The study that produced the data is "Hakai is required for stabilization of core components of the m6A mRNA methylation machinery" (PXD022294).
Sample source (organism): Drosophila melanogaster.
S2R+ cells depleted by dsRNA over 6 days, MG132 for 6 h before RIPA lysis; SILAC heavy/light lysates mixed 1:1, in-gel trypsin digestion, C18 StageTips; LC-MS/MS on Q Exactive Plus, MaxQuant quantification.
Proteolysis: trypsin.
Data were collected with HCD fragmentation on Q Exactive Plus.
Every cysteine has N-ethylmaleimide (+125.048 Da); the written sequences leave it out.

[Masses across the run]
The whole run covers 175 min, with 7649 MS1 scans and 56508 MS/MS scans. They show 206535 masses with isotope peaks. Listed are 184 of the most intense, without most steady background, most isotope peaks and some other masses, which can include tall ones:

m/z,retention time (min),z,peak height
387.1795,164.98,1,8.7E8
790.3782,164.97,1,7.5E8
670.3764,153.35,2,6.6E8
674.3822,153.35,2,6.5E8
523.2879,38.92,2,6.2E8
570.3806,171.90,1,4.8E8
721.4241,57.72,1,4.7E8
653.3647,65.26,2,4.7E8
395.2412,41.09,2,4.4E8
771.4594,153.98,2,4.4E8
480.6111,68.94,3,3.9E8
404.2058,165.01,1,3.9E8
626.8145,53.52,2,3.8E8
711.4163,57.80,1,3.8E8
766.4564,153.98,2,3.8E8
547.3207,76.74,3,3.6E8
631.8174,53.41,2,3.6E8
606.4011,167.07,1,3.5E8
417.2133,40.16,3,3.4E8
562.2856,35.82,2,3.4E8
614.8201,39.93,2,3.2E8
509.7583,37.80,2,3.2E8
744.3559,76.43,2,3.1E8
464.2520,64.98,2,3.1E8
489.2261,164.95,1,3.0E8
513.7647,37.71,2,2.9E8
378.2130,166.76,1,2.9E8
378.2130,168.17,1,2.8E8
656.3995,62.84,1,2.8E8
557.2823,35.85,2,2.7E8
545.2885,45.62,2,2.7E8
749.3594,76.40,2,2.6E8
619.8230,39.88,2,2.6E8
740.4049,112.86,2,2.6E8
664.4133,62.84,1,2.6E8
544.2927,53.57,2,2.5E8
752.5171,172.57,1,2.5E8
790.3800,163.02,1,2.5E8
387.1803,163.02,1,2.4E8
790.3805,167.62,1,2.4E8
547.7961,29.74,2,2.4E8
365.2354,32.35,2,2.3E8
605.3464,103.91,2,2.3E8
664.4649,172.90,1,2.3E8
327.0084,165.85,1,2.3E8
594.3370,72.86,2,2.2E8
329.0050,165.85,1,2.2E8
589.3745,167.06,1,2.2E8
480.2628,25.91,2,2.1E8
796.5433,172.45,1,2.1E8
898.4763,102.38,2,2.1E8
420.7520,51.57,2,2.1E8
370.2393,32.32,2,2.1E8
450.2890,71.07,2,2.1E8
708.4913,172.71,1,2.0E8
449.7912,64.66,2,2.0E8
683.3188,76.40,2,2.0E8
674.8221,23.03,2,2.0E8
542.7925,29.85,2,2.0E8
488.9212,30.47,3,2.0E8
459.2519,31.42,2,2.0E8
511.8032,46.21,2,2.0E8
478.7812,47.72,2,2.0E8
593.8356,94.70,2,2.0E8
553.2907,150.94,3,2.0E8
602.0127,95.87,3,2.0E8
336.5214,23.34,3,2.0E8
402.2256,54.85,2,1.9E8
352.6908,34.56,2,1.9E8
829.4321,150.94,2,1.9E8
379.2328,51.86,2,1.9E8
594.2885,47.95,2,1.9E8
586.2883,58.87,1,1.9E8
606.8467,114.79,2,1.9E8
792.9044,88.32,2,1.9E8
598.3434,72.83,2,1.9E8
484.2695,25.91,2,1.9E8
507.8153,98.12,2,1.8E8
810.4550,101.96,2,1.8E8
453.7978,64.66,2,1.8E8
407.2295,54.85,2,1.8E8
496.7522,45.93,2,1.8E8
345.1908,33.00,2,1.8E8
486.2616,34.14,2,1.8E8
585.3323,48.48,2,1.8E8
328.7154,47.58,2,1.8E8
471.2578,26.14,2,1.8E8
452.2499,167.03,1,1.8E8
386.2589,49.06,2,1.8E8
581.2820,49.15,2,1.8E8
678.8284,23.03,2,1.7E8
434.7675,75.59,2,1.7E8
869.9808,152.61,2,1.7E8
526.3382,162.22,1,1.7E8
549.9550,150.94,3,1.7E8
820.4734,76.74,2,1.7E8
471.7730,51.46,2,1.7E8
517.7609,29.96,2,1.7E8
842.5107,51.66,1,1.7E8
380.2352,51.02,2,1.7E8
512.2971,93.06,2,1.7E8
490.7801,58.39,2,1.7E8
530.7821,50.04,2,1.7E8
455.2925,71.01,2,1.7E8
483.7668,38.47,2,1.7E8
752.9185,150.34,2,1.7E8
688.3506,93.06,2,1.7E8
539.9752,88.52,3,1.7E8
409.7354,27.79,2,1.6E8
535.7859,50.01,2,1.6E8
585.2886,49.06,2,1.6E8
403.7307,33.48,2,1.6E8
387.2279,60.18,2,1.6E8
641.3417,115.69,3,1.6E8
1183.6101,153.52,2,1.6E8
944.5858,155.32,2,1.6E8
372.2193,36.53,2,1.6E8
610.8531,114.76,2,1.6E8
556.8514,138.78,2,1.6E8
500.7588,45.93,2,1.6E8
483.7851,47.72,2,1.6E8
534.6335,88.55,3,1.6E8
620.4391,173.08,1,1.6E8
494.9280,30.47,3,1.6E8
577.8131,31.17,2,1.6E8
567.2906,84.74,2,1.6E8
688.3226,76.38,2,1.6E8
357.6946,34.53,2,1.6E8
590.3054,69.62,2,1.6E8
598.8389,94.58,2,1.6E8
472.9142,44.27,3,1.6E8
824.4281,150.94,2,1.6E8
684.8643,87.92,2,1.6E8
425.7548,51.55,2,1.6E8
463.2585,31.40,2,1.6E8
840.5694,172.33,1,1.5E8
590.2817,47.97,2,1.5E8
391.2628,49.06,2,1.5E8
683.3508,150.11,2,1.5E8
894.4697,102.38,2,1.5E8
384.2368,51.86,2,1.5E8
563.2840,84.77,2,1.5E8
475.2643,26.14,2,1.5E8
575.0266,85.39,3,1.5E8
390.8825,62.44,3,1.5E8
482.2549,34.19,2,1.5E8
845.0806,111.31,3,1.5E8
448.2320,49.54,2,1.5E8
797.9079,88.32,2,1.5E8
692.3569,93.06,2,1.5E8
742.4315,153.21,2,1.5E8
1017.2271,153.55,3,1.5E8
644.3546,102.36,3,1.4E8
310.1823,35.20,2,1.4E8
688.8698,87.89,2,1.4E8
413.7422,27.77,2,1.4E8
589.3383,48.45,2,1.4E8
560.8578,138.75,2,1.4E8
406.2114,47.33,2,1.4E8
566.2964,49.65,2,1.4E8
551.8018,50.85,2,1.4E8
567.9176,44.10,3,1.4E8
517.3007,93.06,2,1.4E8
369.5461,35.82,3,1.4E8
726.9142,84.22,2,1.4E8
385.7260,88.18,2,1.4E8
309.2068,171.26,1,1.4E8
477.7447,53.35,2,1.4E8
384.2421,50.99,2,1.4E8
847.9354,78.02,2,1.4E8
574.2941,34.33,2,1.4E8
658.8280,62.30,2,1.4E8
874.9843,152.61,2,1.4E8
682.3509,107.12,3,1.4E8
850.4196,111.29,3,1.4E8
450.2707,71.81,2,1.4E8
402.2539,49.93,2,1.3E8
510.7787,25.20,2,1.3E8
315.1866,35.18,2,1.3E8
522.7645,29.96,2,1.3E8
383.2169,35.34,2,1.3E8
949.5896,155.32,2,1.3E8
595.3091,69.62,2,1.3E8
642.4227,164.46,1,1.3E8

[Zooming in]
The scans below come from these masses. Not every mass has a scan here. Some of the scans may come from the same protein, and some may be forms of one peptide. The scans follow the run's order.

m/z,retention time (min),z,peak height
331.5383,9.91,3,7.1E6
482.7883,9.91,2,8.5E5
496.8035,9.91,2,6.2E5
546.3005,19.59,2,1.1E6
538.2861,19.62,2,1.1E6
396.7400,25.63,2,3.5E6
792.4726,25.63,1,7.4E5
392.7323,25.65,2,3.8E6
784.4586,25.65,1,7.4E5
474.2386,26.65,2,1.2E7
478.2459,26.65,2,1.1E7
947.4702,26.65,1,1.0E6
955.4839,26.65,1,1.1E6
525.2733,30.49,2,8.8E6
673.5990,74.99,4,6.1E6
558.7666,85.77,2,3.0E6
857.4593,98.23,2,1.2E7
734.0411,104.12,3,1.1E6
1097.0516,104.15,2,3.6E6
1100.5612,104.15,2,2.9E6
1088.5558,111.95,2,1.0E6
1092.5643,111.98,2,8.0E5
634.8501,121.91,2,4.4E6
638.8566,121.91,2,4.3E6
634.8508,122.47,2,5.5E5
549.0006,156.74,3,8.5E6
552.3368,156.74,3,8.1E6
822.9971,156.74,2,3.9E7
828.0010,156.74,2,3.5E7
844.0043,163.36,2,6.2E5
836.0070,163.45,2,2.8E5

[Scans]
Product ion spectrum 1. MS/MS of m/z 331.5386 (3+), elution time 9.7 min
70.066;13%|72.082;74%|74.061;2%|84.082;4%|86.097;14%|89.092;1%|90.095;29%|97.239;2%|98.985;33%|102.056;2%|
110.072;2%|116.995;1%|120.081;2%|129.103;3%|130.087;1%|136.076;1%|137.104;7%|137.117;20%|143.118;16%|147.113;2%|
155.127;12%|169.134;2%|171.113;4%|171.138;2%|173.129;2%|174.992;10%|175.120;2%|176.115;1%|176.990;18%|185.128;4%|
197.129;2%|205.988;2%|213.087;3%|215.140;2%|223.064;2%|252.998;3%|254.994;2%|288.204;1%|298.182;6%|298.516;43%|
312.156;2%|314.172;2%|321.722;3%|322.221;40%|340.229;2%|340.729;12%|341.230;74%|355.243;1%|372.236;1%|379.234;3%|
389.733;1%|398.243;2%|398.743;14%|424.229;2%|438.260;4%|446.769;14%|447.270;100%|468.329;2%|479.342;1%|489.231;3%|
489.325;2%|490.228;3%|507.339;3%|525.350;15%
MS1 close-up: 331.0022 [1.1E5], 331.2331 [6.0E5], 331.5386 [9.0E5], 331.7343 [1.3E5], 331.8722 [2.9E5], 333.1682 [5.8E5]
Leading candidate: VPDK(+8.01)R(+10.01)PPR(+10.01)
P(correct): 90%
Protein: Dolichyl-diphosphooligosaccharide--protein glycosyltransferase subunit 2 (OstDelta, Q7K110)
Ion assignments: 185.128 y1, 379.234 y3, 341.230 y5²⁺, 398.743 y6²⁺, 447.270 y7²⁺, 298.516 y7³⁺, 197.129 b2, 312.156 b3, 438.260 y7-H2O²⁺, 169.134 a2, 213.087 int PD, 70.066 immonium P, 72.082 immonium V

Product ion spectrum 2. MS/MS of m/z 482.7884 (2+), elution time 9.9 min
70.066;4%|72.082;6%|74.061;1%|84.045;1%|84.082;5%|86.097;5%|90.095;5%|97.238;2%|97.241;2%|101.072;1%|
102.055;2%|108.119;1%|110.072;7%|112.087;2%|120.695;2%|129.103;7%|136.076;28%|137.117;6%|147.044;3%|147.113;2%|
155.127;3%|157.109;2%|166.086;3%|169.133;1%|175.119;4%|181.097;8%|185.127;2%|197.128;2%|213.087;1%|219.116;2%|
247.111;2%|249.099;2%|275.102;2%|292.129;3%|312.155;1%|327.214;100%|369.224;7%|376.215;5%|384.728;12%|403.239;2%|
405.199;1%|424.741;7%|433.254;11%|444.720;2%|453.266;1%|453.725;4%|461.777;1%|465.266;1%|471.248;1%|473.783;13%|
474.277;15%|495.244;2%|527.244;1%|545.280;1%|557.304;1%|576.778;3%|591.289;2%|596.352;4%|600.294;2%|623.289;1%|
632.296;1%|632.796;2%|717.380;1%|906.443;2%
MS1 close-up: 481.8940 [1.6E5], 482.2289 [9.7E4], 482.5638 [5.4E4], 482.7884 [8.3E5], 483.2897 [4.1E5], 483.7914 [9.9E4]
Relative to scan 1, the neutral mass is about 28.03 Da lighter. The peaks in common include scan 1's b2 and b3. Shifted by that mass, divided by the ion's charge: that scan's y5²⁺ to 327.214, y6²⁺ to 384.728, y7²⁺ to 433.254.
Leading candidate: VPDKRPPR
P(correct): 60%
Protein: Dolichyl-diphosphooligosaccharide--protein glycosyltransferase subunit 2 (OstDelta, Q7K110), if the peptide is right
Ion assignments: 175.119 y1, 369.224 y3, 327.214 y5²⁺, 384.728 y6²⁺, 433.254 y7²⁺, 197.128 b2, 312.155 b3, 596.352 b5, 157.109 y1-H2O, 376.215 y6-NH3²⁺, 424.741 y7-NH3²⁺, 169.133 a2, 473.783 parent-H2O²⁺, 474.277 parent-NH3²⁺, 213.087 int PD, 70.066 immonium P, 72.082 immonium V, 84.082 immonium K-NH3, 112.087 immonium R-NH3

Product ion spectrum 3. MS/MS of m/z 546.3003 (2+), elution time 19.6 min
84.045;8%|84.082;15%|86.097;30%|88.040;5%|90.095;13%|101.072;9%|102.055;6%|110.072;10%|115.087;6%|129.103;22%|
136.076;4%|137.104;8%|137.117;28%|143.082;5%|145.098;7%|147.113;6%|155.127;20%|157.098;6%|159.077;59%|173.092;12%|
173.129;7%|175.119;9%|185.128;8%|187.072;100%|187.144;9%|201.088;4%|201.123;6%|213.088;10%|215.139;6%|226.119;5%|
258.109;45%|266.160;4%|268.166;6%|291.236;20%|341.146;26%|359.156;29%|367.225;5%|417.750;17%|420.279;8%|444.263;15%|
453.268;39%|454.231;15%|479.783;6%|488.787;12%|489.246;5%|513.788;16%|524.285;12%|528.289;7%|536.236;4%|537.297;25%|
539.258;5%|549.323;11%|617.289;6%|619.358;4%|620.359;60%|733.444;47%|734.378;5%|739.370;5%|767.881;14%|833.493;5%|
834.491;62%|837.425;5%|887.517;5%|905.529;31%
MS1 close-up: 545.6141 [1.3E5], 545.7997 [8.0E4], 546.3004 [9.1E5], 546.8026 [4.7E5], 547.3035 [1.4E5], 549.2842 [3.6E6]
Leading candidate: DAATIAEEK(+8.01)K(+8.01)
P(correct): 99%
Protein: Tetratricopeptide repeat protein 2 (Tpr2, Q9V3W1)
Ion assignments: 155.127 y1, 291.236 y2, 420.279 y3, 549.323 y4, 620.359 y5, 733.444 y6, 367.225 y6²⁺, 834.491 y7, 417.750 y7²⁺, 905.529 y8, 453.268 y8²⁺, 488.787 y9²⁺, 187.072 b2, 258.109 b3, 359.156 b4, 137.117 y1-H2O, 887.517 y8-H2O, 444.263 y8-H2O²⁺, 479.783 y9-H2O²⁺, 341.146 b4-H2O, 454.231 b5-H2O, 88.040 a1, 159.077 a2, 537.297 parent-H2O²⁺, 115.087 int AA-CO, 143.082 int AA, 145.098 int AT-CO, 173.092 int AT, 185.128 int IA, 187.144 int TI-CO, 201.088 int AE, 215.139 int TI, 266.160 int EK(+8.01), 84.045 immonium E-H2O, 86.097 immonium L/I, 102.055 immonium E

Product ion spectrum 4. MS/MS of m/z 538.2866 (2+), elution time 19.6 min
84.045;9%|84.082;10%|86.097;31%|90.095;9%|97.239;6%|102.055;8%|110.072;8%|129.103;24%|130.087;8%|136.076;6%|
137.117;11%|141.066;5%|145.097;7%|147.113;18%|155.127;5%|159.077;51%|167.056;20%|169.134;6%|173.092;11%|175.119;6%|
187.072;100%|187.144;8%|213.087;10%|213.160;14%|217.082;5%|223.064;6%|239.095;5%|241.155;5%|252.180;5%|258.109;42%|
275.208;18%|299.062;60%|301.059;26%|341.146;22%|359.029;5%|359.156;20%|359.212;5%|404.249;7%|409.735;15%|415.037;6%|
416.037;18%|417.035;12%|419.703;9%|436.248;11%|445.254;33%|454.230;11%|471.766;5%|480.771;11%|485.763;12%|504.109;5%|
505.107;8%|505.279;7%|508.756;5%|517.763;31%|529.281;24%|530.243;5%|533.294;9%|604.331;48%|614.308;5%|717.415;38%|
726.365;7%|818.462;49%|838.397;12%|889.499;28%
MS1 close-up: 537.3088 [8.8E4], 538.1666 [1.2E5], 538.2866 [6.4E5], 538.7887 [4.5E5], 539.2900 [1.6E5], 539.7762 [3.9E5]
Relative to scan 3, the neutral mass is about 16.03 Da lighter. Recurring here: scan 3's b2, b3 and b4. Shifted by that mass: scan 3's y2 to 275.208, y3 to 404.249, y4 to 533.294, y5 to 604.331, y6 to 717.415.
Leading candidate: DAATIAEEKK
P(correct): 99%
Protein: Tetratricopeptide repeat protein 2 (Tpr2, Q9V3W1)
Ion assignments: 147.113 y1, 275.208 y2, 404.249 y3, 533.294 y4, 604.331 y5, 717.415 y6, 359.212 y6²⁺, 818.462 y7, 409.735 y7²⁺, 889.499 y8, 445.254 y8²⁺, 480.771 y9²⁺, 187.072 b2, 258.109 b3, 359.156 b4, 129.103 y1-H2O, 130.087 y1-NH3, 436.248 y8-H2O²⁺, 471.766 y9-H2O²⁺, 341.146 b4-H2O, 454.230 b5-H2O, 159.077 a2, 529.281 parent-H2O²⁺, 145.097 int AT-CO, 173.092 int AT, 84.045 immonium E-H2O, 84.082 immonium K-NH3, 86.097 immonium L/I, 102.055 immonium E

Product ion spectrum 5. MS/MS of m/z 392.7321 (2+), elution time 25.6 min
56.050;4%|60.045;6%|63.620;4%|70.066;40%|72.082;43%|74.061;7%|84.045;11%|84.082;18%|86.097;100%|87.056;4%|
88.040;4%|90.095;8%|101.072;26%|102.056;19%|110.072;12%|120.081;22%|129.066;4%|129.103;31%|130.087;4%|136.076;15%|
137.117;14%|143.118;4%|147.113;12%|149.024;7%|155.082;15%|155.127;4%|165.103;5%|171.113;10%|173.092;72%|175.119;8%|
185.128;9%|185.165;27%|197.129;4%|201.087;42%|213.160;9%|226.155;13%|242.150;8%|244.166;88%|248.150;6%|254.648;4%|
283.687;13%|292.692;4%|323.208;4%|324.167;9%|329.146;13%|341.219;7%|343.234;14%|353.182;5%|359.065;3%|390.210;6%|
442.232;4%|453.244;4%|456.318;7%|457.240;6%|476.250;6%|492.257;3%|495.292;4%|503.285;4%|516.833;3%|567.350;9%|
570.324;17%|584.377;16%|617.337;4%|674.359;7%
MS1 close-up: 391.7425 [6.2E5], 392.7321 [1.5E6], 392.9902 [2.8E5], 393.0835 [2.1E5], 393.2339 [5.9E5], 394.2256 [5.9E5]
Leading candidate: AEQIVPK
P(correct): 99%
Protein: Tetratricopeptide repeat protein 2 (Tpr2, Q9V3W1)
Ion assignments: 147.113 y1, 244.166 y2, 343.234 y3, 456.318 y4, 584.377 y5, 292.692 y5²⁺, 201.087 b2, 329.146 b3, 442.232 b4, 129.103 y1-H2O, 130.087 y1-NH3, 226.155 y2-H2O, 567.350 y5-NH3, 173.092 a2, 185.165 int IV-CO, 197.129 int VP, 213.160 int IV, 242.150 int QI, 341.219 int QIV, 70.066 immonium P, 72.082 immonium V, 84.045 immonium E-H2O, 84.082 immonium K-NH3, 86.097 immonium L/I, 101.072 immonium Q, 102.056 immonium E

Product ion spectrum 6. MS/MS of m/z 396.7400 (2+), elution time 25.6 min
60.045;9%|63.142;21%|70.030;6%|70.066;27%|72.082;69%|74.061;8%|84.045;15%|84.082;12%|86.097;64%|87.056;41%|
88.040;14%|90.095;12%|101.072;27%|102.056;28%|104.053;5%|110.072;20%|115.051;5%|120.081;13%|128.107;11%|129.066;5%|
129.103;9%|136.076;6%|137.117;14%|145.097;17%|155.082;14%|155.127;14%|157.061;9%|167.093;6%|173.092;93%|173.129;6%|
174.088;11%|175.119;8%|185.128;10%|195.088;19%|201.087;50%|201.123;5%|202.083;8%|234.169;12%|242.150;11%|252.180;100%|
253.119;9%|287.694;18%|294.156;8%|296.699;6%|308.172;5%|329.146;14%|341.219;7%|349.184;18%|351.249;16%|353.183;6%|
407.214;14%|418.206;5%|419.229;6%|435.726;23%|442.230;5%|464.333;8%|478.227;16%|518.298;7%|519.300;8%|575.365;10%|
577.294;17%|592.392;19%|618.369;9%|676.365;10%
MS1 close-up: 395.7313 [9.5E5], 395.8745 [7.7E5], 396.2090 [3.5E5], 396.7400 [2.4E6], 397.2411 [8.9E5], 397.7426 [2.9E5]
Against scan 5, the neutral mass is about 8.02 Da heavier. Shared peaks include that scan's b2, b3 and b4. Moved by the same mass: scan 5's y1 to 155.127, y2 to 252.180, y3 to 351.249, y4 to 464.333, y5 to 592.392.
Leading candidate: AEQIVPK(+8.01)
P(correct): 98%
Protein: Tetratricopeptide repeat protein 2 (Tpr2, Q9V3W1)
Ion assignments: 155.127 y1, 252.180 y2, 351.249 y3, 464.333 y4, 592.392 y5, 296.699 y5²⁺, 201.087 b2, 329.146 b3, 442.230 b4, 137.117 y1-H2O, 234.169 y2-H2O, 575.365 y5-NH3, 173.092 a2, 242.150 int QI, 341.219 int QIV, 70.066 immonium P, 72.082 immonium V, 84.045 immonium E-H2O, 86.097 immonium L/I, 101.072 immonium Q, 102.056 immonium E

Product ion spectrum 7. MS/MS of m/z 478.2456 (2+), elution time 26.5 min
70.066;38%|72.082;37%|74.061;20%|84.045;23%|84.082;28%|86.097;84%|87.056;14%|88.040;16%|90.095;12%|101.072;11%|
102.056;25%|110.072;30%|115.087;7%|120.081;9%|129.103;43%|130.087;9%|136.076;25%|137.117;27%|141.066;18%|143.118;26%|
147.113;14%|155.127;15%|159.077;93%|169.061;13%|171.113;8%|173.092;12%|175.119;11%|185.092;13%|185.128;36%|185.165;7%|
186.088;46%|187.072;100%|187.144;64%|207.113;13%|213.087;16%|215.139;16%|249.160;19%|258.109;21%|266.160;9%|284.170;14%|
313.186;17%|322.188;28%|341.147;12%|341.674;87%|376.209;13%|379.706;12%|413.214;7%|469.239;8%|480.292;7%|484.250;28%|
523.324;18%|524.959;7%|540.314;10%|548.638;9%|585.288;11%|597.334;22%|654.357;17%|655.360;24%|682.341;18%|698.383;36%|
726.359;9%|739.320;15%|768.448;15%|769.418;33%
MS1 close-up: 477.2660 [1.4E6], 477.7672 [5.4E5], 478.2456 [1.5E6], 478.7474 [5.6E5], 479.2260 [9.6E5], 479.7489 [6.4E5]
Compared with scan 3, this peptide measures about 136.11 Da lighter. The peaks in common include scan 3's b2, b3 and y1. Shifted by that mass: that scan's y3 to 284.170 (y2 here), y4 to 413.214 (y3 here), y5 to 484.250 (y4 here), y6 to 597.334 (y5 here), y7 to 698.383 (y6 here).
Leading candidate: DAATIAEEK(+8.01)
P(correct): 99%
Protein: Tetratricopeptide repeat protein 2 (Tpr2, Q9V3W1)
Ion assignments: 155.127 y1, 284.170 y2, 413.214 y3, 484.250 y4, 597.334 y5, 698.383 y6, 769.418 y7, 187.072 b2, 258.109 b3, 137.117 y1-H2O, 266.160 y2-H2O, 376.209 y7-H2O²⁺, 169.061 b2-H2O, 341.147 b4-H2O, 88.040 a1, 159.077 a2, 469.239 parent-H2O²⁺, 74.061 immonium T, 84.045 immonium E-H2O, 86.097 immonium L/I, 102.056 immonium E

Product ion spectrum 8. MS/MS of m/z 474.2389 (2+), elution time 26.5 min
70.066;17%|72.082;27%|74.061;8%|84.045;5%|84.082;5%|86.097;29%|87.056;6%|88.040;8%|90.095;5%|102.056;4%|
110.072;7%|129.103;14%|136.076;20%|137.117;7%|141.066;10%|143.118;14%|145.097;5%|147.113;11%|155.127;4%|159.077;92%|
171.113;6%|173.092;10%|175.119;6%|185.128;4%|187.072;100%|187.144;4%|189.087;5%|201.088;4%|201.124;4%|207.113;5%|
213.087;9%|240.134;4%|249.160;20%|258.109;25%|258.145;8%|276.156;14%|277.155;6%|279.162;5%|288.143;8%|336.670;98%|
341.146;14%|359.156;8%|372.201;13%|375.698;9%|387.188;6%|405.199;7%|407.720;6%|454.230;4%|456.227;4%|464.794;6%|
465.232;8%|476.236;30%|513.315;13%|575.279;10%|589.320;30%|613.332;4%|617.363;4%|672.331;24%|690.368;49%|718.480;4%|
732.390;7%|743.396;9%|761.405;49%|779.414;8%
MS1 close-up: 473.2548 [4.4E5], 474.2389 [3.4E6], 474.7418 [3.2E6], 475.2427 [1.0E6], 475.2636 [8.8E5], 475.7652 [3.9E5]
Relative to scan 7, this peptide measures about 8.01 Da lighter. The peaks in common include scan 7's b2 and b3. Shifted by that mass: that scan's y1 to 147.113, y2 to 276.156, y3 to 405.199, y4 to 476.236, y5 to 589.320.
Leading candidate: DAATIAEEK
P(correct): 99%
Protein: Tetratricopeptide repeat protein 2 (Tpr2, Q9V3W1)
Ion assignments: 147.113 y1, 276.156 y2, 405.199 y3, 476.236 y4, 589.320 y5, 690.368 y6, 761.405 y7, 187.072 b2, 258.109 b3, 359.156 b4, 129.103 y1-H2O, 258.145 y2-H2O, 387.188 y3-H2O, 743.396 y7-H2O, 372.201 y7-H2O²⁺, 407.720 y8-H2O²⁺, 341.146 b4-H2O, 454.230 b5-H2O, 88.040 a1, 159.077 a2, 465.232 parent-H2O²⁺, 145.097 int AT-CO, 173.092 int AT, 185.128 int IA, 201.088 int AE, 74.061 immonium T, 84.045 immonium E-H2O, 84.082 immonium K-NH3, 86.097 immonium L/I, 102.056 immonium E

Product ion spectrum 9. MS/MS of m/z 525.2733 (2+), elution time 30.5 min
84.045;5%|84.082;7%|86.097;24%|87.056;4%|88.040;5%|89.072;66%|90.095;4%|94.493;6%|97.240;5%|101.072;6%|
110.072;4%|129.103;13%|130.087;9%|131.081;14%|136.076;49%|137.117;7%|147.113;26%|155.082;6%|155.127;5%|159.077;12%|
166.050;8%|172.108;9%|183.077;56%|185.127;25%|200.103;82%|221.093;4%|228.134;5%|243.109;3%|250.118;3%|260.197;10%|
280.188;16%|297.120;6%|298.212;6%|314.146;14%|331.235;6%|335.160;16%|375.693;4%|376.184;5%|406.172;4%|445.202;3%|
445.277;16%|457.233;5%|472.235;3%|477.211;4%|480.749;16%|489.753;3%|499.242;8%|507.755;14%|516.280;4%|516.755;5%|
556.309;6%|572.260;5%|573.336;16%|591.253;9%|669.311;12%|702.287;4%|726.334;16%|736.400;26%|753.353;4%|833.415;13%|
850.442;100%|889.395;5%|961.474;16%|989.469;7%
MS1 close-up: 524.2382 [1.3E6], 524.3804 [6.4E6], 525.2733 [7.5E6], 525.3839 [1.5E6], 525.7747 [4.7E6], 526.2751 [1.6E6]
Leading candidate: AQNYQNALK
P(correct): 99%
Protein: Tetratricopeptide repeat protein 2 (Tpr2, Q9V3W1)
Ion assignments: 147.113 y1, 260.197 y2, 331.235 y3, 445.277 y4, 573.336 y5, 736.400 y6, 850.442 y7, 489.753 y8²⁺, 200.103 b2, 314.146 b3, 477.211 b4, 129.103 y1-H2O, 130.087 y1-NH3, 556.309 y5-NH3, 833.415 y7-NH3, 961.474 y8-NH3, 183.077 b2-NH3, 297.120 b3-NH3, 702.287 b6-NH3, 172.108 a2, 516.755 parent-NH3²⁺, 185.127 int AL, 243.109 int QN, 406.172 int QNY, 84.045 immonium Q-NH3, 84.082 immonium K-NH3, 86.097 immonium L/I, 87.056 immonium N, 101.072 immonium Q, 136.076 immonium Y

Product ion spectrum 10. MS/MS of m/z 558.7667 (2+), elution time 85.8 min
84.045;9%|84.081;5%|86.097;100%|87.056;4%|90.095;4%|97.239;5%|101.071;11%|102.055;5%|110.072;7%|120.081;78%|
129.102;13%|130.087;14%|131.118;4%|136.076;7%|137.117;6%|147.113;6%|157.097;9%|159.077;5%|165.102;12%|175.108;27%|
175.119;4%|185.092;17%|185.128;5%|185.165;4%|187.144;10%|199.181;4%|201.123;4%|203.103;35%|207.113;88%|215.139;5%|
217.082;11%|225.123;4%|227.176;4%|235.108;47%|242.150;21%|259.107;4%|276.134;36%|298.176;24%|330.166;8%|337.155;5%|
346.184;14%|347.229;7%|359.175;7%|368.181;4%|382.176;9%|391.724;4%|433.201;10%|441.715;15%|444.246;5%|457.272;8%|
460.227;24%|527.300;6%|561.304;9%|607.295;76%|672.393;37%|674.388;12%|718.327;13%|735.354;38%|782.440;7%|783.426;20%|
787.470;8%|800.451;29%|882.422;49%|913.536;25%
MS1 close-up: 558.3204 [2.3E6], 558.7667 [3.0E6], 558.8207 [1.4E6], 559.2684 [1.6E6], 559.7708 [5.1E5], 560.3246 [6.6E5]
Leading candidate: SFFQFNGGGR
P(correct): 99%
Protein: a variant or close relative of Tetratricopeptide repeat protein 2 (Tpr2, Q9V3W1)
Ion assignments: 175.119 y1, 346.184 y4, 460.227 y5, 607.295 y6, 735.354 y7, 368.181 y7²⁺, 882.422 y8, 441.715 y8²⁺, 235.108 b2, 382.176 b3, 718.327 y7-NH3, 433.201 y8-NH3²⁺, 207.113 a2, 276.134 int FQ, 84.045 immonium Q-NH3, 87.056 immonium N, 101.071 immonium Q, 120.081 immonium F
Likely interfering peptide: TTIQLPDSLK (2+, m/z 558.32): 147.113 y1, 203.103 b2, 347.229 y3, 444.246 b4, 672.393 y6, 800.451 y7, 913.536 y8

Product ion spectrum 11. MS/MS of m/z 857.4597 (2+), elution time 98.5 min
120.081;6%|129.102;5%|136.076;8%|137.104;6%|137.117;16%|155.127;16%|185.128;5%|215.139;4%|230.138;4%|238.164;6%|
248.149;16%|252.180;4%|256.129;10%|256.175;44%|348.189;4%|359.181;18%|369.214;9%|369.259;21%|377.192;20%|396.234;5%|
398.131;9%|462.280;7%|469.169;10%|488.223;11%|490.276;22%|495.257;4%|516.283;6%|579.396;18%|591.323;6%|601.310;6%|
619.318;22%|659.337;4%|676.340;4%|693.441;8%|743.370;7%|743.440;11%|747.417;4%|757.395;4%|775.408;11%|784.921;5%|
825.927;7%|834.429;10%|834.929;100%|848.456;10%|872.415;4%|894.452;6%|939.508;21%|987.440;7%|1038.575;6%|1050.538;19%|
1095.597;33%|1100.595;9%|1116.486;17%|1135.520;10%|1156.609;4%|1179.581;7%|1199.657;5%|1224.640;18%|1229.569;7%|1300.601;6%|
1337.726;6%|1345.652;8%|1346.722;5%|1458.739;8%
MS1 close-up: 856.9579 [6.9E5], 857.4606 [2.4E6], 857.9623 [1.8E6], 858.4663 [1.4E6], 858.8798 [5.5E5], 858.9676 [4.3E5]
Leading candidate: no confident match

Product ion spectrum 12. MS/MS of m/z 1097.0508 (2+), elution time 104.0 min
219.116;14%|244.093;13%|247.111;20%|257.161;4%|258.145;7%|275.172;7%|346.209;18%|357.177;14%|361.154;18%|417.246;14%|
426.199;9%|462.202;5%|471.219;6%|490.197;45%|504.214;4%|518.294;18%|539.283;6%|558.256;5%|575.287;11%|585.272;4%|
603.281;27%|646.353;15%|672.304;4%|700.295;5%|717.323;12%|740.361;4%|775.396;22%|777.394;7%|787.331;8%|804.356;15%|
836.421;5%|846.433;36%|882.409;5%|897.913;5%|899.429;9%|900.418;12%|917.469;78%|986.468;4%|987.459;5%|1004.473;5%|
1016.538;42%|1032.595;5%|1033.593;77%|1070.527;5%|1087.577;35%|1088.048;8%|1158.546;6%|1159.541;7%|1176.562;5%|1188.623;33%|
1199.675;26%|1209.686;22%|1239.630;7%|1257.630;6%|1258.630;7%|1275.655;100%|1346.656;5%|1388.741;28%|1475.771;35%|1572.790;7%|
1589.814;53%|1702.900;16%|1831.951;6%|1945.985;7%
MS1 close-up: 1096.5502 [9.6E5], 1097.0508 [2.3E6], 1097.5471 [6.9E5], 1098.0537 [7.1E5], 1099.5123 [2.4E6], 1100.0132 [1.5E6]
Leading candidate: M(+15.99)VNELNSLSTAVAAEQTAAQK at M+1
P(correct): 99%
Protein: Tetratricopeptide repeat protein 2 (Tpr2, Q9V3W1)
Ion assignments: 275.172 y2, 346.209 y3, 417.246 y4, 518.294 y5, 646.353 y6, 775.396 y7, 846.433 y8, 917.469 y9, 1016.538 y10, 1087.577 y11, 1188.623 y12, 1275.655 y13, 1388.741 y14, 1475.771 y15, 1589.814 y16, 1702.900 y17, 1831.951 y18, 1945.985 y19, 247.111 b2, 361.154 b3, 490.197 b4, 603.281 b5, 717.323 b6, 804.356 b7, 1004.473 b9, 1176.562 b11, 1346.656 b13, 257.161 y2-H2O, 258.145 y2-NH3, 1258.630 y13-NH3, 1572.790 y16-NH3, 426.199 b4-CH4SO, 539.283 b5-CH4SO, 585.272 b5-H2O, 700.295 b6-NH3, 740.361 b7-CH4SO, 787.331 b7-NH3, 899.429 b8-H2O, 900.418 b8-NH3, 986.468 b9-H2O, 1158.546 b11-H2O, 1159.541 b11-NH3, 219.116 a2, 462.202 a4, 575.287 a5, 244.093 int NE, 357.177 int NEL, 471.219 int NELN

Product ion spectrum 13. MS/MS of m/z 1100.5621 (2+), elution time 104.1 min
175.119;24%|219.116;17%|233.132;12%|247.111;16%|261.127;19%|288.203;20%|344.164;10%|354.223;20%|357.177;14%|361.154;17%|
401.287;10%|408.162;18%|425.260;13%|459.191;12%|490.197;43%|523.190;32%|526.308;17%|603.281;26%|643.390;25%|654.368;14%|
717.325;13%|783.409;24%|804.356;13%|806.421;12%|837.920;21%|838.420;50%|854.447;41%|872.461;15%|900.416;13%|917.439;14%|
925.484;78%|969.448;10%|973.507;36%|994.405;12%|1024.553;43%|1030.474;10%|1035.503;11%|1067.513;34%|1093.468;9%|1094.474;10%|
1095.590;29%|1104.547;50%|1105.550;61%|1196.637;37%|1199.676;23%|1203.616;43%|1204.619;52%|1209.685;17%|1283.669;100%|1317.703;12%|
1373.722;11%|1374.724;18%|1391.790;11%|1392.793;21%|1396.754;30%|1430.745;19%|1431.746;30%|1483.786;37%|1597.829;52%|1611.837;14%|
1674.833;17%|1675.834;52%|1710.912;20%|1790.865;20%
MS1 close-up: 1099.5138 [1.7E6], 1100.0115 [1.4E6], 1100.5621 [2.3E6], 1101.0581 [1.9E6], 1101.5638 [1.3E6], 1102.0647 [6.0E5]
Leading candidate: M(+15.99)VNELNSLSTAVAAEQTAAQK(+8.01)
P(correct): 99%
Protein: Tetratricopeptide repeat protein 2 (Tpr2, Q9V3W1)
Ion assignments: 354.223 y3, 425.260 y4, 526.308 y5, 654.368 y6, 783.409 y7, 854.447 y8, 925.484 y9, 1024.553 y10, 1095.590 y11, 1196.637 y12, 1283.669 y13, 1396.754 y14, 1483.786 y15, 1597.829 y16, 1710.912 y17, 247.111 b2, 361.154 b3, 490.197 b4, 603.281 b5, 717.325 b6, 804.356 b7, 917.439 b8, 900.416 b8-NH3, 219.116 a2, 357.177 int NEL

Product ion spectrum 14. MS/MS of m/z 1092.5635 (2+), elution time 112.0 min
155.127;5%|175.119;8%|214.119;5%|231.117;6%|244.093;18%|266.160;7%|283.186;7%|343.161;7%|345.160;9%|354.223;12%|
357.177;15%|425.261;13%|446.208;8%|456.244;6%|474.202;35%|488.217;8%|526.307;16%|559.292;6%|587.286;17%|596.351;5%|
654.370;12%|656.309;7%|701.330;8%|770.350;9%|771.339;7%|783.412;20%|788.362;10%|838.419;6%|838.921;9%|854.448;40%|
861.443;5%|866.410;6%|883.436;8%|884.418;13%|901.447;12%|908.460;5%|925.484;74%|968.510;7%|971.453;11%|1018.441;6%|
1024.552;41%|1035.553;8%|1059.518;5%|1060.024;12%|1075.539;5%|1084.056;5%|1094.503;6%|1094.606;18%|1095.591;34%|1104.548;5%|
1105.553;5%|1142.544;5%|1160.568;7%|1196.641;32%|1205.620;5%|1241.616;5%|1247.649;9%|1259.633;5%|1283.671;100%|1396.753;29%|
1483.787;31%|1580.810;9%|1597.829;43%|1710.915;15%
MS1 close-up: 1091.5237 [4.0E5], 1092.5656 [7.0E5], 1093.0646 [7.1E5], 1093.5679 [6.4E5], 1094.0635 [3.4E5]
Relative to scan 13, this peptide measures about 16.00 Da lighter. Shared peaks include scan 13's y10, y11, y12, y13, y14, y15, y16 and y17. Shifted by that mass: that scan's b2 to 231.117, b3 to 345.160, b4 to 474.202, b5 to 587.286, b6 to 701.330.
Leading candidate: MVNELNSLSTAVAAEQTAAQK(+8.01)
P(correct): 99%
Protein: Tetratricopeptide repeat protein 2 (Tpr2, Q9V3W1)
Ion assignments: 155.127 y1, 283.186 y2, 354.223 y3, 425.261 y4, 526.307 y5, 654.370 y6, 783.412 y7, 854.448 y8, 925.484 y9, 1024.552 y10, 1095.591 y11, 1196.641 y12, 1283.671 y13, 1396.753 y14, 1483.787 y15, 1597.829 y16, 1710.915 y17, 231.117 b2, 345.160 b3, 474.202 b4, 587.286 b5, 701.330 b6, 788.362 b7, 901.447 b8, 1160.568 b11, 1259.633 b12, 266.160 y2-NH3, 908.460 y9-NH3, 1580.810 y16-NH3, 770.350 b7-H2O, 771.339 b7-NH3, 883.436 b8-H2O, 884.418 b8-NH3, 971.453 b9-NH3, 1142.544 b11-H2O, 1241.616 b12-H2O, 446.208 a4, 559.292 a5, 214.119 int VN, 244.093 int NE, 343.161 int VNE, 357.177 int NEL, 456.244 int VNEL

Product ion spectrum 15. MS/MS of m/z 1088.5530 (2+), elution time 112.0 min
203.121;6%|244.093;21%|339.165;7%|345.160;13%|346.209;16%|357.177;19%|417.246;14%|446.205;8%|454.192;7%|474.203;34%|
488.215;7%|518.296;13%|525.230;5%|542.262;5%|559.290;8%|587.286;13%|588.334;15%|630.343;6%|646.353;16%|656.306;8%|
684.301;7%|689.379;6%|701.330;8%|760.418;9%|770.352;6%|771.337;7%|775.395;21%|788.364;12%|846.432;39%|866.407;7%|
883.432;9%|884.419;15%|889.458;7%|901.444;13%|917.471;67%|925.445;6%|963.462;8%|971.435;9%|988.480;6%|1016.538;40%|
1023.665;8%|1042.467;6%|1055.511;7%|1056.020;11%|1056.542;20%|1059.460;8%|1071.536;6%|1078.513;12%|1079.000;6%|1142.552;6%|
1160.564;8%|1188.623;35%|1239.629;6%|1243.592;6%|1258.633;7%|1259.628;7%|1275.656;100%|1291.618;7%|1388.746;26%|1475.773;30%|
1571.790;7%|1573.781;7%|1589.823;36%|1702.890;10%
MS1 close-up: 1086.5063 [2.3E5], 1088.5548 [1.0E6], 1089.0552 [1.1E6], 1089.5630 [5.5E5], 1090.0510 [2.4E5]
Compared with scan 14, the neutral mass is about 8.02 Da lighter. Shared peaks include scan 14's b3, b4, b5, b6, b7, b8, b11 and b12. Shifted by that mass: scan 14's y3 to 346.209, y4 to 417.246, y5 to 518.296, y6 to 646.353, y7 to 775.395.
Leading candidate: MVNELNSLSTAVAAEQTAAQK
P(correct): 99%
Protein: Tetratricopeptide repeat protein 2 (Tpr2, Q9V3W1)
Ion assignments: 346.209 y3, 417.246 y4, 518.296 y5, 646.353 y6, 775.395 y7, 846.432 y8, 917.471 y9, 1016.538 y10, 1188.623 y12, 1275.656 y13, 1388.746 y14, 1475.773 y15, 1589.823 y16, 1702.890 y17, 345.160 b3, 474.203 b4, 587.286 b5, 701.330 b6, 788.364 b7, 901.444 b8, 988.480 b9, 1160.564 b11, 1259.628 b12, 1258.633 y13-NH3, 684.301 b6-NH3, 770.352 b7-H2O, 771.337 b7-NH3, 883.432 b8-H2O, 884.419 b8-NH3, 1142.552 b11-H2O, 203.121 a2, 446.205 a4, 559.290 a5, 244.093 int NE, 339.165 int NEL-H2O, 357.177 int NEL

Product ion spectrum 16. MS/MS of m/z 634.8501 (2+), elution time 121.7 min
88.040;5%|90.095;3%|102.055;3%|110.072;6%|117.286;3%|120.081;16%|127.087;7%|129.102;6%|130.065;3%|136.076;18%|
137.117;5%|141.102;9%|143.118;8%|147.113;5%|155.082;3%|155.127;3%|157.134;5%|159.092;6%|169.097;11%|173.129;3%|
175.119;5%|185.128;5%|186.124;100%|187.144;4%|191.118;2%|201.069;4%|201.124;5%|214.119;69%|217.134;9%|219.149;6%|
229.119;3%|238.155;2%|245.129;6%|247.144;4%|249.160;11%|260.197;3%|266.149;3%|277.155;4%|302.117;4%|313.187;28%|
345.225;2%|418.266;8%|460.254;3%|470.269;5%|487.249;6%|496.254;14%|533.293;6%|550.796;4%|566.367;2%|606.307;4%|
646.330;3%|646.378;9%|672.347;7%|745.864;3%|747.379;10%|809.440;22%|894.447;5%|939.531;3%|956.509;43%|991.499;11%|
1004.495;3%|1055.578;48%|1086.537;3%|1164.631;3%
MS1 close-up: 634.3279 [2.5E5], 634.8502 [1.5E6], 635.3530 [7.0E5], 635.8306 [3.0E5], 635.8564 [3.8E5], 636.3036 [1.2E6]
Leading candidate: NVVFYLDSALK
P(correct): 99%
Protein: Tetratricopeptide repeat protein 2 (Tpr2, Q9V3W1)
Ion assignments: 147.113 y1, 260.197 y2, 418.266 y4, 533.293 y5, 646.378 y6, 809.440 y7, 956.509 y8, 1055.578 y9, 214.119 b2, 313.187 b3, 460.254 b4, 129.102 y1-H2O, 186.124 a2, 157.134 int AL-CO, 185.128 int AL, 201.124 int LD-CO, 219.149 int VF-CO, 229.119 int LD, 247.144 int VF, 88.040 immonium D, 120.081 immonium F, 136.076 immonium Y
Likely interfering peptide: LYPFTWDAVR (2+, m/z 634.33): 175.119 y1, 277.155 b2, 345.225 y3, 646.330 y5, 747.379 y6, 894.447 y7, 991.499 y8

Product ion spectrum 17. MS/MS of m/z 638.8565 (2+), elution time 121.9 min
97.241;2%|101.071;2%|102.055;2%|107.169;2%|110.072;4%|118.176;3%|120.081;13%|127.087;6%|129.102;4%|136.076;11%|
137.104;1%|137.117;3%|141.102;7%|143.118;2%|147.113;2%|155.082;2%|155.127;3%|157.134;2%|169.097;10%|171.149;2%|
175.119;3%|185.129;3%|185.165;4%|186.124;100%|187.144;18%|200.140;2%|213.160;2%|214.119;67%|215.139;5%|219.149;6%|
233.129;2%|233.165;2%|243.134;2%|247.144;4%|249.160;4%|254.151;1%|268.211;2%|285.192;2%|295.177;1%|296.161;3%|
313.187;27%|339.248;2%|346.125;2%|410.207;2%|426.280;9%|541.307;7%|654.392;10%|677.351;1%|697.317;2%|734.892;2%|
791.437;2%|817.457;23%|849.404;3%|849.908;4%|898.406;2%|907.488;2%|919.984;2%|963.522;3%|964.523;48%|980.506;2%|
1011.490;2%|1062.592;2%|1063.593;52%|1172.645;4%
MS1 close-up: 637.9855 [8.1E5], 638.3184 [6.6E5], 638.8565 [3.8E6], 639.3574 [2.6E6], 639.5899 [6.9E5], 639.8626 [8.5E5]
Against scan 16, this peptide measures about 8.01 Da heavier. Shared peaks include scan 16's b2 and b3. Shifted by that mass: scan 16's y1 to 155.127, y2 to 268.211, y4 to 426.280, y5 to 541.307, y6 to 654.392.
Leading candidate: NVVFYLDSALK(+8.01)
P(correct): 99%
Protein: Tetratricopeptide repeat protein 2 (Tpr2, Q9V3W1)
Ion assignments: 155.127 y1, 268.211 y2, 339.248 y3, 426.280 y4, 541.307 y5, 654.392 y6, 817.457 y7, 964.523 y8, 1063.593 y9, 214.119 b2, 313.187 b3, 137.117 y1-H2O, 295.177 b3-H2O, 296.161 b3-NH3, 186.124 a2, 285.192 a3, 157.134 int AL-CO, 185.129 int AL, 219.149 int VF-CO, 247.144 int VF, 410.207 int VFY, 120.081 immonium F, 136.076 immonium Y

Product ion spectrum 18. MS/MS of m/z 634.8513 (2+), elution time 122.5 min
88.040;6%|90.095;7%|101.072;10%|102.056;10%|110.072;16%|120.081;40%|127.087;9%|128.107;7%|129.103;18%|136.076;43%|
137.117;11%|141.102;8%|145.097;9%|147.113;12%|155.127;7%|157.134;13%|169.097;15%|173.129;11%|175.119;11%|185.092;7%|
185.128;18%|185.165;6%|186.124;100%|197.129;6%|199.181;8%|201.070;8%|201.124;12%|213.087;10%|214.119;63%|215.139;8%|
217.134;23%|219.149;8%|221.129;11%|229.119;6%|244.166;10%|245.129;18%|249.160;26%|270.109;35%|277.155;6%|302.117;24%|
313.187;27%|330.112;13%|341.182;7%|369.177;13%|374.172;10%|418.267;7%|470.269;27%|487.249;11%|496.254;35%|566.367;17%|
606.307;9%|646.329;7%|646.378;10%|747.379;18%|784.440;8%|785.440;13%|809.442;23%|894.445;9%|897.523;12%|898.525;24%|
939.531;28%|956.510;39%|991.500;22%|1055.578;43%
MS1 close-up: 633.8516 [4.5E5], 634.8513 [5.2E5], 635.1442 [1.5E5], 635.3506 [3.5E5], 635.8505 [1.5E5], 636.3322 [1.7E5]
Same precursor as scan 16. The peaks in common include that scan's b2, b3, y1, y4, y6, y7, y8 and y9.
Leading candidate: NVVFYLDSALK
P(correct): 99%
Protein: Tetratricopeptide repeat protein 2 (Tpr2, Q9V3W1)
Ion assignments: 147.113 y1, 418.267 y4, 646.378 y6, 809.442 y7, 956.510 y8, 1055.578 y9, 214.119 b2, 313.187 b3, 129.103 y1-H2O, 186.124 a2, 88.040 immonium D, 120.081 immonium F, 136.076 immonium Y
Likely interfering peptide: LYPFTWDAVR (2+, m/z 634.33): 175.119 y1, 277.155 b2, 646.329 y5, 747.379 y6, 894.445 y7, 991.500 y8

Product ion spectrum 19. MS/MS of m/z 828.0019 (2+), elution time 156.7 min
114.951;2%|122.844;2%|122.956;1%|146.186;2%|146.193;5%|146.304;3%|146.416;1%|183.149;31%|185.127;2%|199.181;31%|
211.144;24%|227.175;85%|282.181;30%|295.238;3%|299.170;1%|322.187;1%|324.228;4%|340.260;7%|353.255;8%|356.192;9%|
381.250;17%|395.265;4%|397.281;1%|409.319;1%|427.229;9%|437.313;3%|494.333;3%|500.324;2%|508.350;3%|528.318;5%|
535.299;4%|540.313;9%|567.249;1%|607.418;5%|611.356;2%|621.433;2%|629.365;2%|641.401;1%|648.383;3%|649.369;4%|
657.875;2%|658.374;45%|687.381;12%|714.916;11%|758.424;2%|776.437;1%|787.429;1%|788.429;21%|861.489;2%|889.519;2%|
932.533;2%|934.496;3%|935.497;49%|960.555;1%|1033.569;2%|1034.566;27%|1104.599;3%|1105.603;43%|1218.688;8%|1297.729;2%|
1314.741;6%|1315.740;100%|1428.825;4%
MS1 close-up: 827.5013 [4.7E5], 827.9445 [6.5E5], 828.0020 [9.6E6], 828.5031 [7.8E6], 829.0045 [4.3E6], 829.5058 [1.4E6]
Leading candidate: LLIPIAVFTFLAGNR(+10.01)
P(correct): 99%
Protein: Dolichyl-diphosphooligosaccharide--protein glycosyltransferase subunit 2 (OstDelta, Q7K110)
Ion assignments: 185.127 y1, 299.170 y2, 356.192 y3, 427.229 y4, 540.313 y5, 687.381 y6, 788.429 y7, 935.497 y8, 1034.566 y9, 1105.603 y10, 1218.688 y11, 1315.740 y12, 658.374 y12²⁺, 1428.825 y13, 714.916 y13²⁺, 227.175 b2, 340.260 b3, 437.313 b4, 621.433 b6, 1297.729 y12-H2O, 649.369 y12-H2O²⁺, 199.181 a2, 409.319 a4, 183.149 int IP-CO, 211.144 int IP, 282.181 int PIA, 324.228 int LIP, 381.250 int PIAV, 395.265 int IPIA, 528.318 int PIAVF, 629.365 int PIAVFT

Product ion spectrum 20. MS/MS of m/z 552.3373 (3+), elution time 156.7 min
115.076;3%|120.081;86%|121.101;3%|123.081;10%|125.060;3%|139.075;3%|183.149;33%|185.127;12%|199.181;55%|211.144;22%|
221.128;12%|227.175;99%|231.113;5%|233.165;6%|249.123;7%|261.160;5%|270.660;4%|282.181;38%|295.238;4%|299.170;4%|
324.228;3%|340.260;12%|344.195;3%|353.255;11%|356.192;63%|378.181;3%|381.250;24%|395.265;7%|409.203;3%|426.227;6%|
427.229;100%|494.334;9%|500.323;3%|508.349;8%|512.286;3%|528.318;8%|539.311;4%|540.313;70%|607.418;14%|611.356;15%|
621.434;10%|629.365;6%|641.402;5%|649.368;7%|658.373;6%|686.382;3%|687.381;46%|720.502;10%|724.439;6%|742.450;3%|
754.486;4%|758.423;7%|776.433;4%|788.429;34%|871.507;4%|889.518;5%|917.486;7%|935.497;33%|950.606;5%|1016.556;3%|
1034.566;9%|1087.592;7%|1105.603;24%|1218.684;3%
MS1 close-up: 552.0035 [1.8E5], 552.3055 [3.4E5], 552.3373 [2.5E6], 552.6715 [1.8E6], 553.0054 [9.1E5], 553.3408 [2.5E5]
The same neutral mass as scan 19, at another charge and at about the same time. The peaks in common include that scan's y5, y6, y7, y8, y9, y10, y11 and y12²⁺.
Leading candidate: LLIPIAVFTFLAGNR(+10.01)
P(correct): 99%
Protein: Dolichyl-diphosphooligosaccharide--protein glycosyltransferase subunit 2 (OstDelta, Q7K110)
Ion assignments: 185.127 y1, 299.170 y2, 356.192 y3, 427.229 y4, 540.313 y5, 270.660 y5²⁺, 687.381 y6, 344.195 y6²⁺, 788.429 y7, 935.497 y8, 1034.566 y9, 1105.603 y10, 1218.684 y11, 658.373 y12²⁺, 227.175 b2, 340.260 b3, 621.434 b6, 720.502 b7, 917.486 y8-H2O, 1016.556 y9-H2O, 1087.592 y10-H2O, 649.368 y12-H2O²⁺, 950.606 b9-H2O, 199.181 a2, 183.149 int IP-CO, 211.144 int IP, 221.128 int FT-CO, 231.113 int FT-H2O, 233.165 int FL-CO, 249.123 int FT, 261.160 int FL, 282.181 int PIA, 324.228 int LIP, 381.250 int PIAV, 395.265 int IPIA, 528.318 int PIAVF, 629.365 int PIAVFT, 120.081 immonium F

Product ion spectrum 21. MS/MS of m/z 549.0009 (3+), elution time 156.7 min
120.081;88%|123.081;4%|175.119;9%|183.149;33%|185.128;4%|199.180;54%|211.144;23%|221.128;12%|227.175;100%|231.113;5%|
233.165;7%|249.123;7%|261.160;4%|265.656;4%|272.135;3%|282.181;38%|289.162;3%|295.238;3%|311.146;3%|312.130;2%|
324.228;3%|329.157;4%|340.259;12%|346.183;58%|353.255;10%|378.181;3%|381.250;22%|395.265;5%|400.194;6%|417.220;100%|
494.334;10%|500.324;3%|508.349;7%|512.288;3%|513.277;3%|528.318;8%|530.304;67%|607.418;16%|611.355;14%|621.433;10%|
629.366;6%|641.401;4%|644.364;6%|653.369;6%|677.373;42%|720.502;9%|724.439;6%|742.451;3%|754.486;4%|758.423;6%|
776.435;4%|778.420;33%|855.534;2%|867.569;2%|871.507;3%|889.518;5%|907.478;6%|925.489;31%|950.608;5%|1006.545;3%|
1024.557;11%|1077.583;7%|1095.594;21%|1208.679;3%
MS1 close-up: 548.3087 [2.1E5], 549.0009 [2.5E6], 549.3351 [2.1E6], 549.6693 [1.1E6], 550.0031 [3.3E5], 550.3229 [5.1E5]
Against scan 19, this peptide measures about 10.01 Da lighter. Shared peaks include that scan's b2, b3 and b6. Shifted by that mass: scan 19's y1 to 175.119, y2 to 289.162, y3 to 346.183, y4 to 417.220, y5 to 530.304.
Leading candidate: LLIPIAVFTFLAGNR
P(correct): 99%
Protein: Dolichyl-diphosphooligosaccharide--protein glycosyltransferase subunit 2 (OstDelta, Q7K110)
Ion assignments: 175.119 y1, 289.162 y2, 346.183 y3, 417.220 y4, 530.304 y5, 265.656 y5²⁺, 677.373 y6, 778.420 y7, 925.489 y8, 1024.557 y9, 1095.594 y10, 1208.679 y11, 653.369 y12²⁺, 227.175 b2, 340.259 b3, 621.433 b6, 720.502 b7, 867.569 b8, 272.135 y2-NH3, 329.157 y3-NH3, 400.194 y4-NH3, 513.277 y5-NH3, 907.478 y8-H2O, 1006.545 y9-H2O, 1077.583 y10-H2O, 644.364 y12-H2O²⁺, 950.608 b9-H2O, 199.180 a2, 183.149 int IP-CO, 185.128 int IA, 211.144 int IP, 221.128 int FT-CO, 231.113 int FT-H2O, 233.165 int FL-CO, 249.123 int FT, 261.160 int FL, 282.181 int PIA, 324.228 int LIP, 381.250 int PIAV, 395.265 int IPIA, 528.318 int PIAVF, 629.366 int PIAVFT, 120.081 immonium F

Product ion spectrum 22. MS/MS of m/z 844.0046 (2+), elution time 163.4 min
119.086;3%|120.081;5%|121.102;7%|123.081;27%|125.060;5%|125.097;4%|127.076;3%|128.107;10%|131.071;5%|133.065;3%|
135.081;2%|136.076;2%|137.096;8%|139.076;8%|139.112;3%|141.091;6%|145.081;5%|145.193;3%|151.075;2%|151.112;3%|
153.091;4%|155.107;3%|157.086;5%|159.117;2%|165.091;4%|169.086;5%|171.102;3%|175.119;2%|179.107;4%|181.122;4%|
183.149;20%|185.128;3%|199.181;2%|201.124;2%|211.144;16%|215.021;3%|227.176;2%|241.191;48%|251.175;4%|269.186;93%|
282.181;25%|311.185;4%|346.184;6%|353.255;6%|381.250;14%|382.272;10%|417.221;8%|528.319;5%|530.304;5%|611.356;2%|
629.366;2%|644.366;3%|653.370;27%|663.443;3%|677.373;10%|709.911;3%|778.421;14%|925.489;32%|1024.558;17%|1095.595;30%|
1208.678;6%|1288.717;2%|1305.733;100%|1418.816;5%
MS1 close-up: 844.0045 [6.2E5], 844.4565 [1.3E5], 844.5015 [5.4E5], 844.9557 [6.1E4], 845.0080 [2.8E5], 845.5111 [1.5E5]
Against scan 21, this peptide measures about 42.01 Da heavier. The peaks in common include that scan's y5, y6, y7, y8, y9, y10, y11 and y12²⁺. Moved by the same mass: that scan's b2 to 269.186, b3 to 382.272, b6 to 663.443.
Leading candidate: (+42.01)-LLIPIAVFTFLAGNR
P(correct): 80%
Protein: Dolichyl-diphosphooligosaccharide--protein glycosyltransferase subunit 2 (OstDelta, Q7K110), if the peptide is right
Ion assignments: 175.119 y1, 346.184 y3, 417.221 y4, 530.304 y5, 677.373 y6, 778.421 y7, 925.489 y8, 1024.558 y9, 1095.595 y10, 1208.678 y11, 1305.733 y12, 653.370 y12²⁺, 1418.816 y13, 709.911 y13²⁺, 269.186 b2, 382.272 b3, 663.443 b6, 1288.717 y12-NH3, 644.366 y12-H2O²⁺, 251.175 b2-H2O, 128.107 a1, 241.191 a2, 183.149 int IP-CO, 185.128 int IA, 199.181 int LI-CO, 211.144 int IP, 227.176 int LI, 282.181 int PIA, 381.250 int PIAV, 528.319 int PIAVF, 629.366 int PIAVFT, 120.081 immonium F

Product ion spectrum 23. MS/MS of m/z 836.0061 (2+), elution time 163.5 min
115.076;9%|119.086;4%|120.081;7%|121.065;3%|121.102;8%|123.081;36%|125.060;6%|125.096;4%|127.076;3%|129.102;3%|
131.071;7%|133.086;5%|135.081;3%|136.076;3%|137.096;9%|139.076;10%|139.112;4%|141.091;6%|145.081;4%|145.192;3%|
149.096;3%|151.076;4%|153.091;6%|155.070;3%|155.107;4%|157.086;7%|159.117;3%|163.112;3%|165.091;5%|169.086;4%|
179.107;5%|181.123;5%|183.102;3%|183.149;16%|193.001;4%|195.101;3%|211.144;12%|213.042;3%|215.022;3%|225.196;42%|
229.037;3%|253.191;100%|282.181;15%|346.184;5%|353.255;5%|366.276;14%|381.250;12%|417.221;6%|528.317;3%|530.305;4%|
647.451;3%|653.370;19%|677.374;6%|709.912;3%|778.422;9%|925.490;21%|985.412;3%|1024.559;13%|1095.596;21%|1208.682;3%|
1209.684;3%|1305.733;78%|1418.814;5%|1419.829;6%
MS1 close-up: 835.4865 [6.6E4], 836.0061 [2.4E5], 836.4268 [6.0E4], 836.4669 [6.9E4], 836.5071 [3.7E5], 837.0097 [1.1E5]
Relative to scan 21, the neutral mass is about 26.02 Da heavier. Recurring here: that scan's y5, y6, y7, y8, y9, y10, y11 and y12²⁺. Shifted by that mass: scan 21's b2 to 253.191, b3 to 366.276, b6 to 647.451.
Leading candidate: (+26.02)-LLIPIAVFTFLAGNR
P(correct): 85%
Protein: Dolichyl-diphosphooligosaccharide--protein glycosyltransferase subunit 2 (OstDelta, Q7K110)
Ion assignments: 346.184 y3, 417.221 y4, 530.305 y5, 677.374 y6, 778.422 y7, 925.490 y8, 1024.559 y9, 1095.596 y10, 1208.682 y11, 1305.733 y12, 653.370 y12²⁺, 1418.814 y13, 709.912 y13²⁺, 253.191 b2, 366.276 b3, 647.451 b6, 225.196 a2, 183.149 int IP-CO, 211.144 int IP, 282.181 int PIA, 381.250 int PIAV, 528.317 int PIAVF, 120.081 immonium F, 1209.684 y11 13C, 1419.829 y13 13C

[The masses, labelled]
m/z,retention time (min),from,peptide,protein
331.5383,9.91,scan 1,VPDK(+8.01)R(+10.01)PPR(+10.01),OstDelta
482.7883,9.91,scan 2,VPDKRPPR (uncertain),"OstDelta, if the peptide is right"
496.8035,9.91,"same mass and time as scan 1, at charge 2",VPDK(+8.01)R(+10.01)PPR(+10.01),OstDelta
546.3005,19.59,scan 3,DAATIAEEK(+8.01)K(+8.01),Tpr2
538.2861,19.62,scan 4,DAATIAEEKK,Tpr2
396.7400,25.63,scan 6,AEQIVPK(+8.01),Tpr2
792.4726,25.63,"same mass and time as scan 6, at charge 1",AEQIVPK(+8.01),Tpr2
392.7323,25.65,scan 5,AEQIVPK,Tpr2
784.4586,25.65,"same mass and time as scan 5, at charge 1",AEQIVPK,Tpr2
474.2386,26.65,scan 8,DAATIAEEK,Tpr2
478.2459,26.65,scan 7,DAATIAEEK(+8.01),Tpr2
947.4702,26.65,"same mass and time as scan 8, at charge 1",DAATIAEEK,Tpr2
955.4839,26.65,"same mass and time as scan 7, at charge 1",DAATIAEEK(+8.01),Tpr2
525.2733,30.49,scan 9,AQNYQNALK,Tpr2
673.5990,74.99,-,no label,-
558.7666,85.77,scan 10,SFFQFNGGGR,a variant or close relative of Tpr2
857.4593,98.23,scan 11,no label,-
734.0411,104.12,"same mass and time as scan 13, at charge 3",M(+15.99)VNELNSLSTAVAAEQTAAQK(+8.01),Tpr2
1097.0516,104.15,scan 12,M(+15.99)VNELNSLSTAVAAEQTAAQK at M+1,Tpr2
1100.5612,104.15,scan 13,M(+15.99)VNELNSLSTAVAAEQTAAQK(+8.01),Tpr2
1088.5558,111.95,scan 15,MVNELNSLSTAVAAEQTAAQK,Tpr2
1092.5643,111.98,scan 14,MVNELNSLSTAVAAEQTAAQK(+8.01),Tpr2
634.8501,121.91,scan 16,NVVFYLDSALK,Tpr2
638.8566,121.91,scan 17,NVVFYLDSALK(+8.01),Tpr2
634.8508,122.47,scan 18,NVVFYLDSALK,Tpr2
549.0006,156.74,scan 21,LLIPIAVFTFLAGNR,OstDelta
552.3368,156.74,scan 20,LLIPIAVFTFLAGNR(+10.01),OstDelta
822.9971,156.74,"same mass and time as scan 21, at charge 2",LLIPIAVFTFLAGNR,OstDelta
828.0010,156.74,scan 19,LLIPIAVFTFLAGNR(+10.01),OstDelta
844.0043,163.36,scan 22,(+42.01)-LLIPIAVFTFLAGNR (uncertain),"OstDelta, if the peptide is right"
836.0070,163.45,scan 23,(+26.02)-LLIPIAVFTFLAGNR,OstDelta

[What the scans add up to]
- Scans 1, 19, 20, 21 and 23: 2 peptides of Dolichyl-diphosphooligosaccharide--protein glycosyltransferase subunit 2 (OstDelta, Q7K110). These scans cover residues 531-538 and 604-618 of its 634 residues. Scans 2 and 22 may belong here too.
- Scans 3, 4, 5, 6, 7, 8, 9, 10, 12, 13, 14, 15, 16, 17 and 18: 7 peptides of Tetratricopeptide repeat protein 2 (Tpr2, Q9V3W1) or of its close relatives.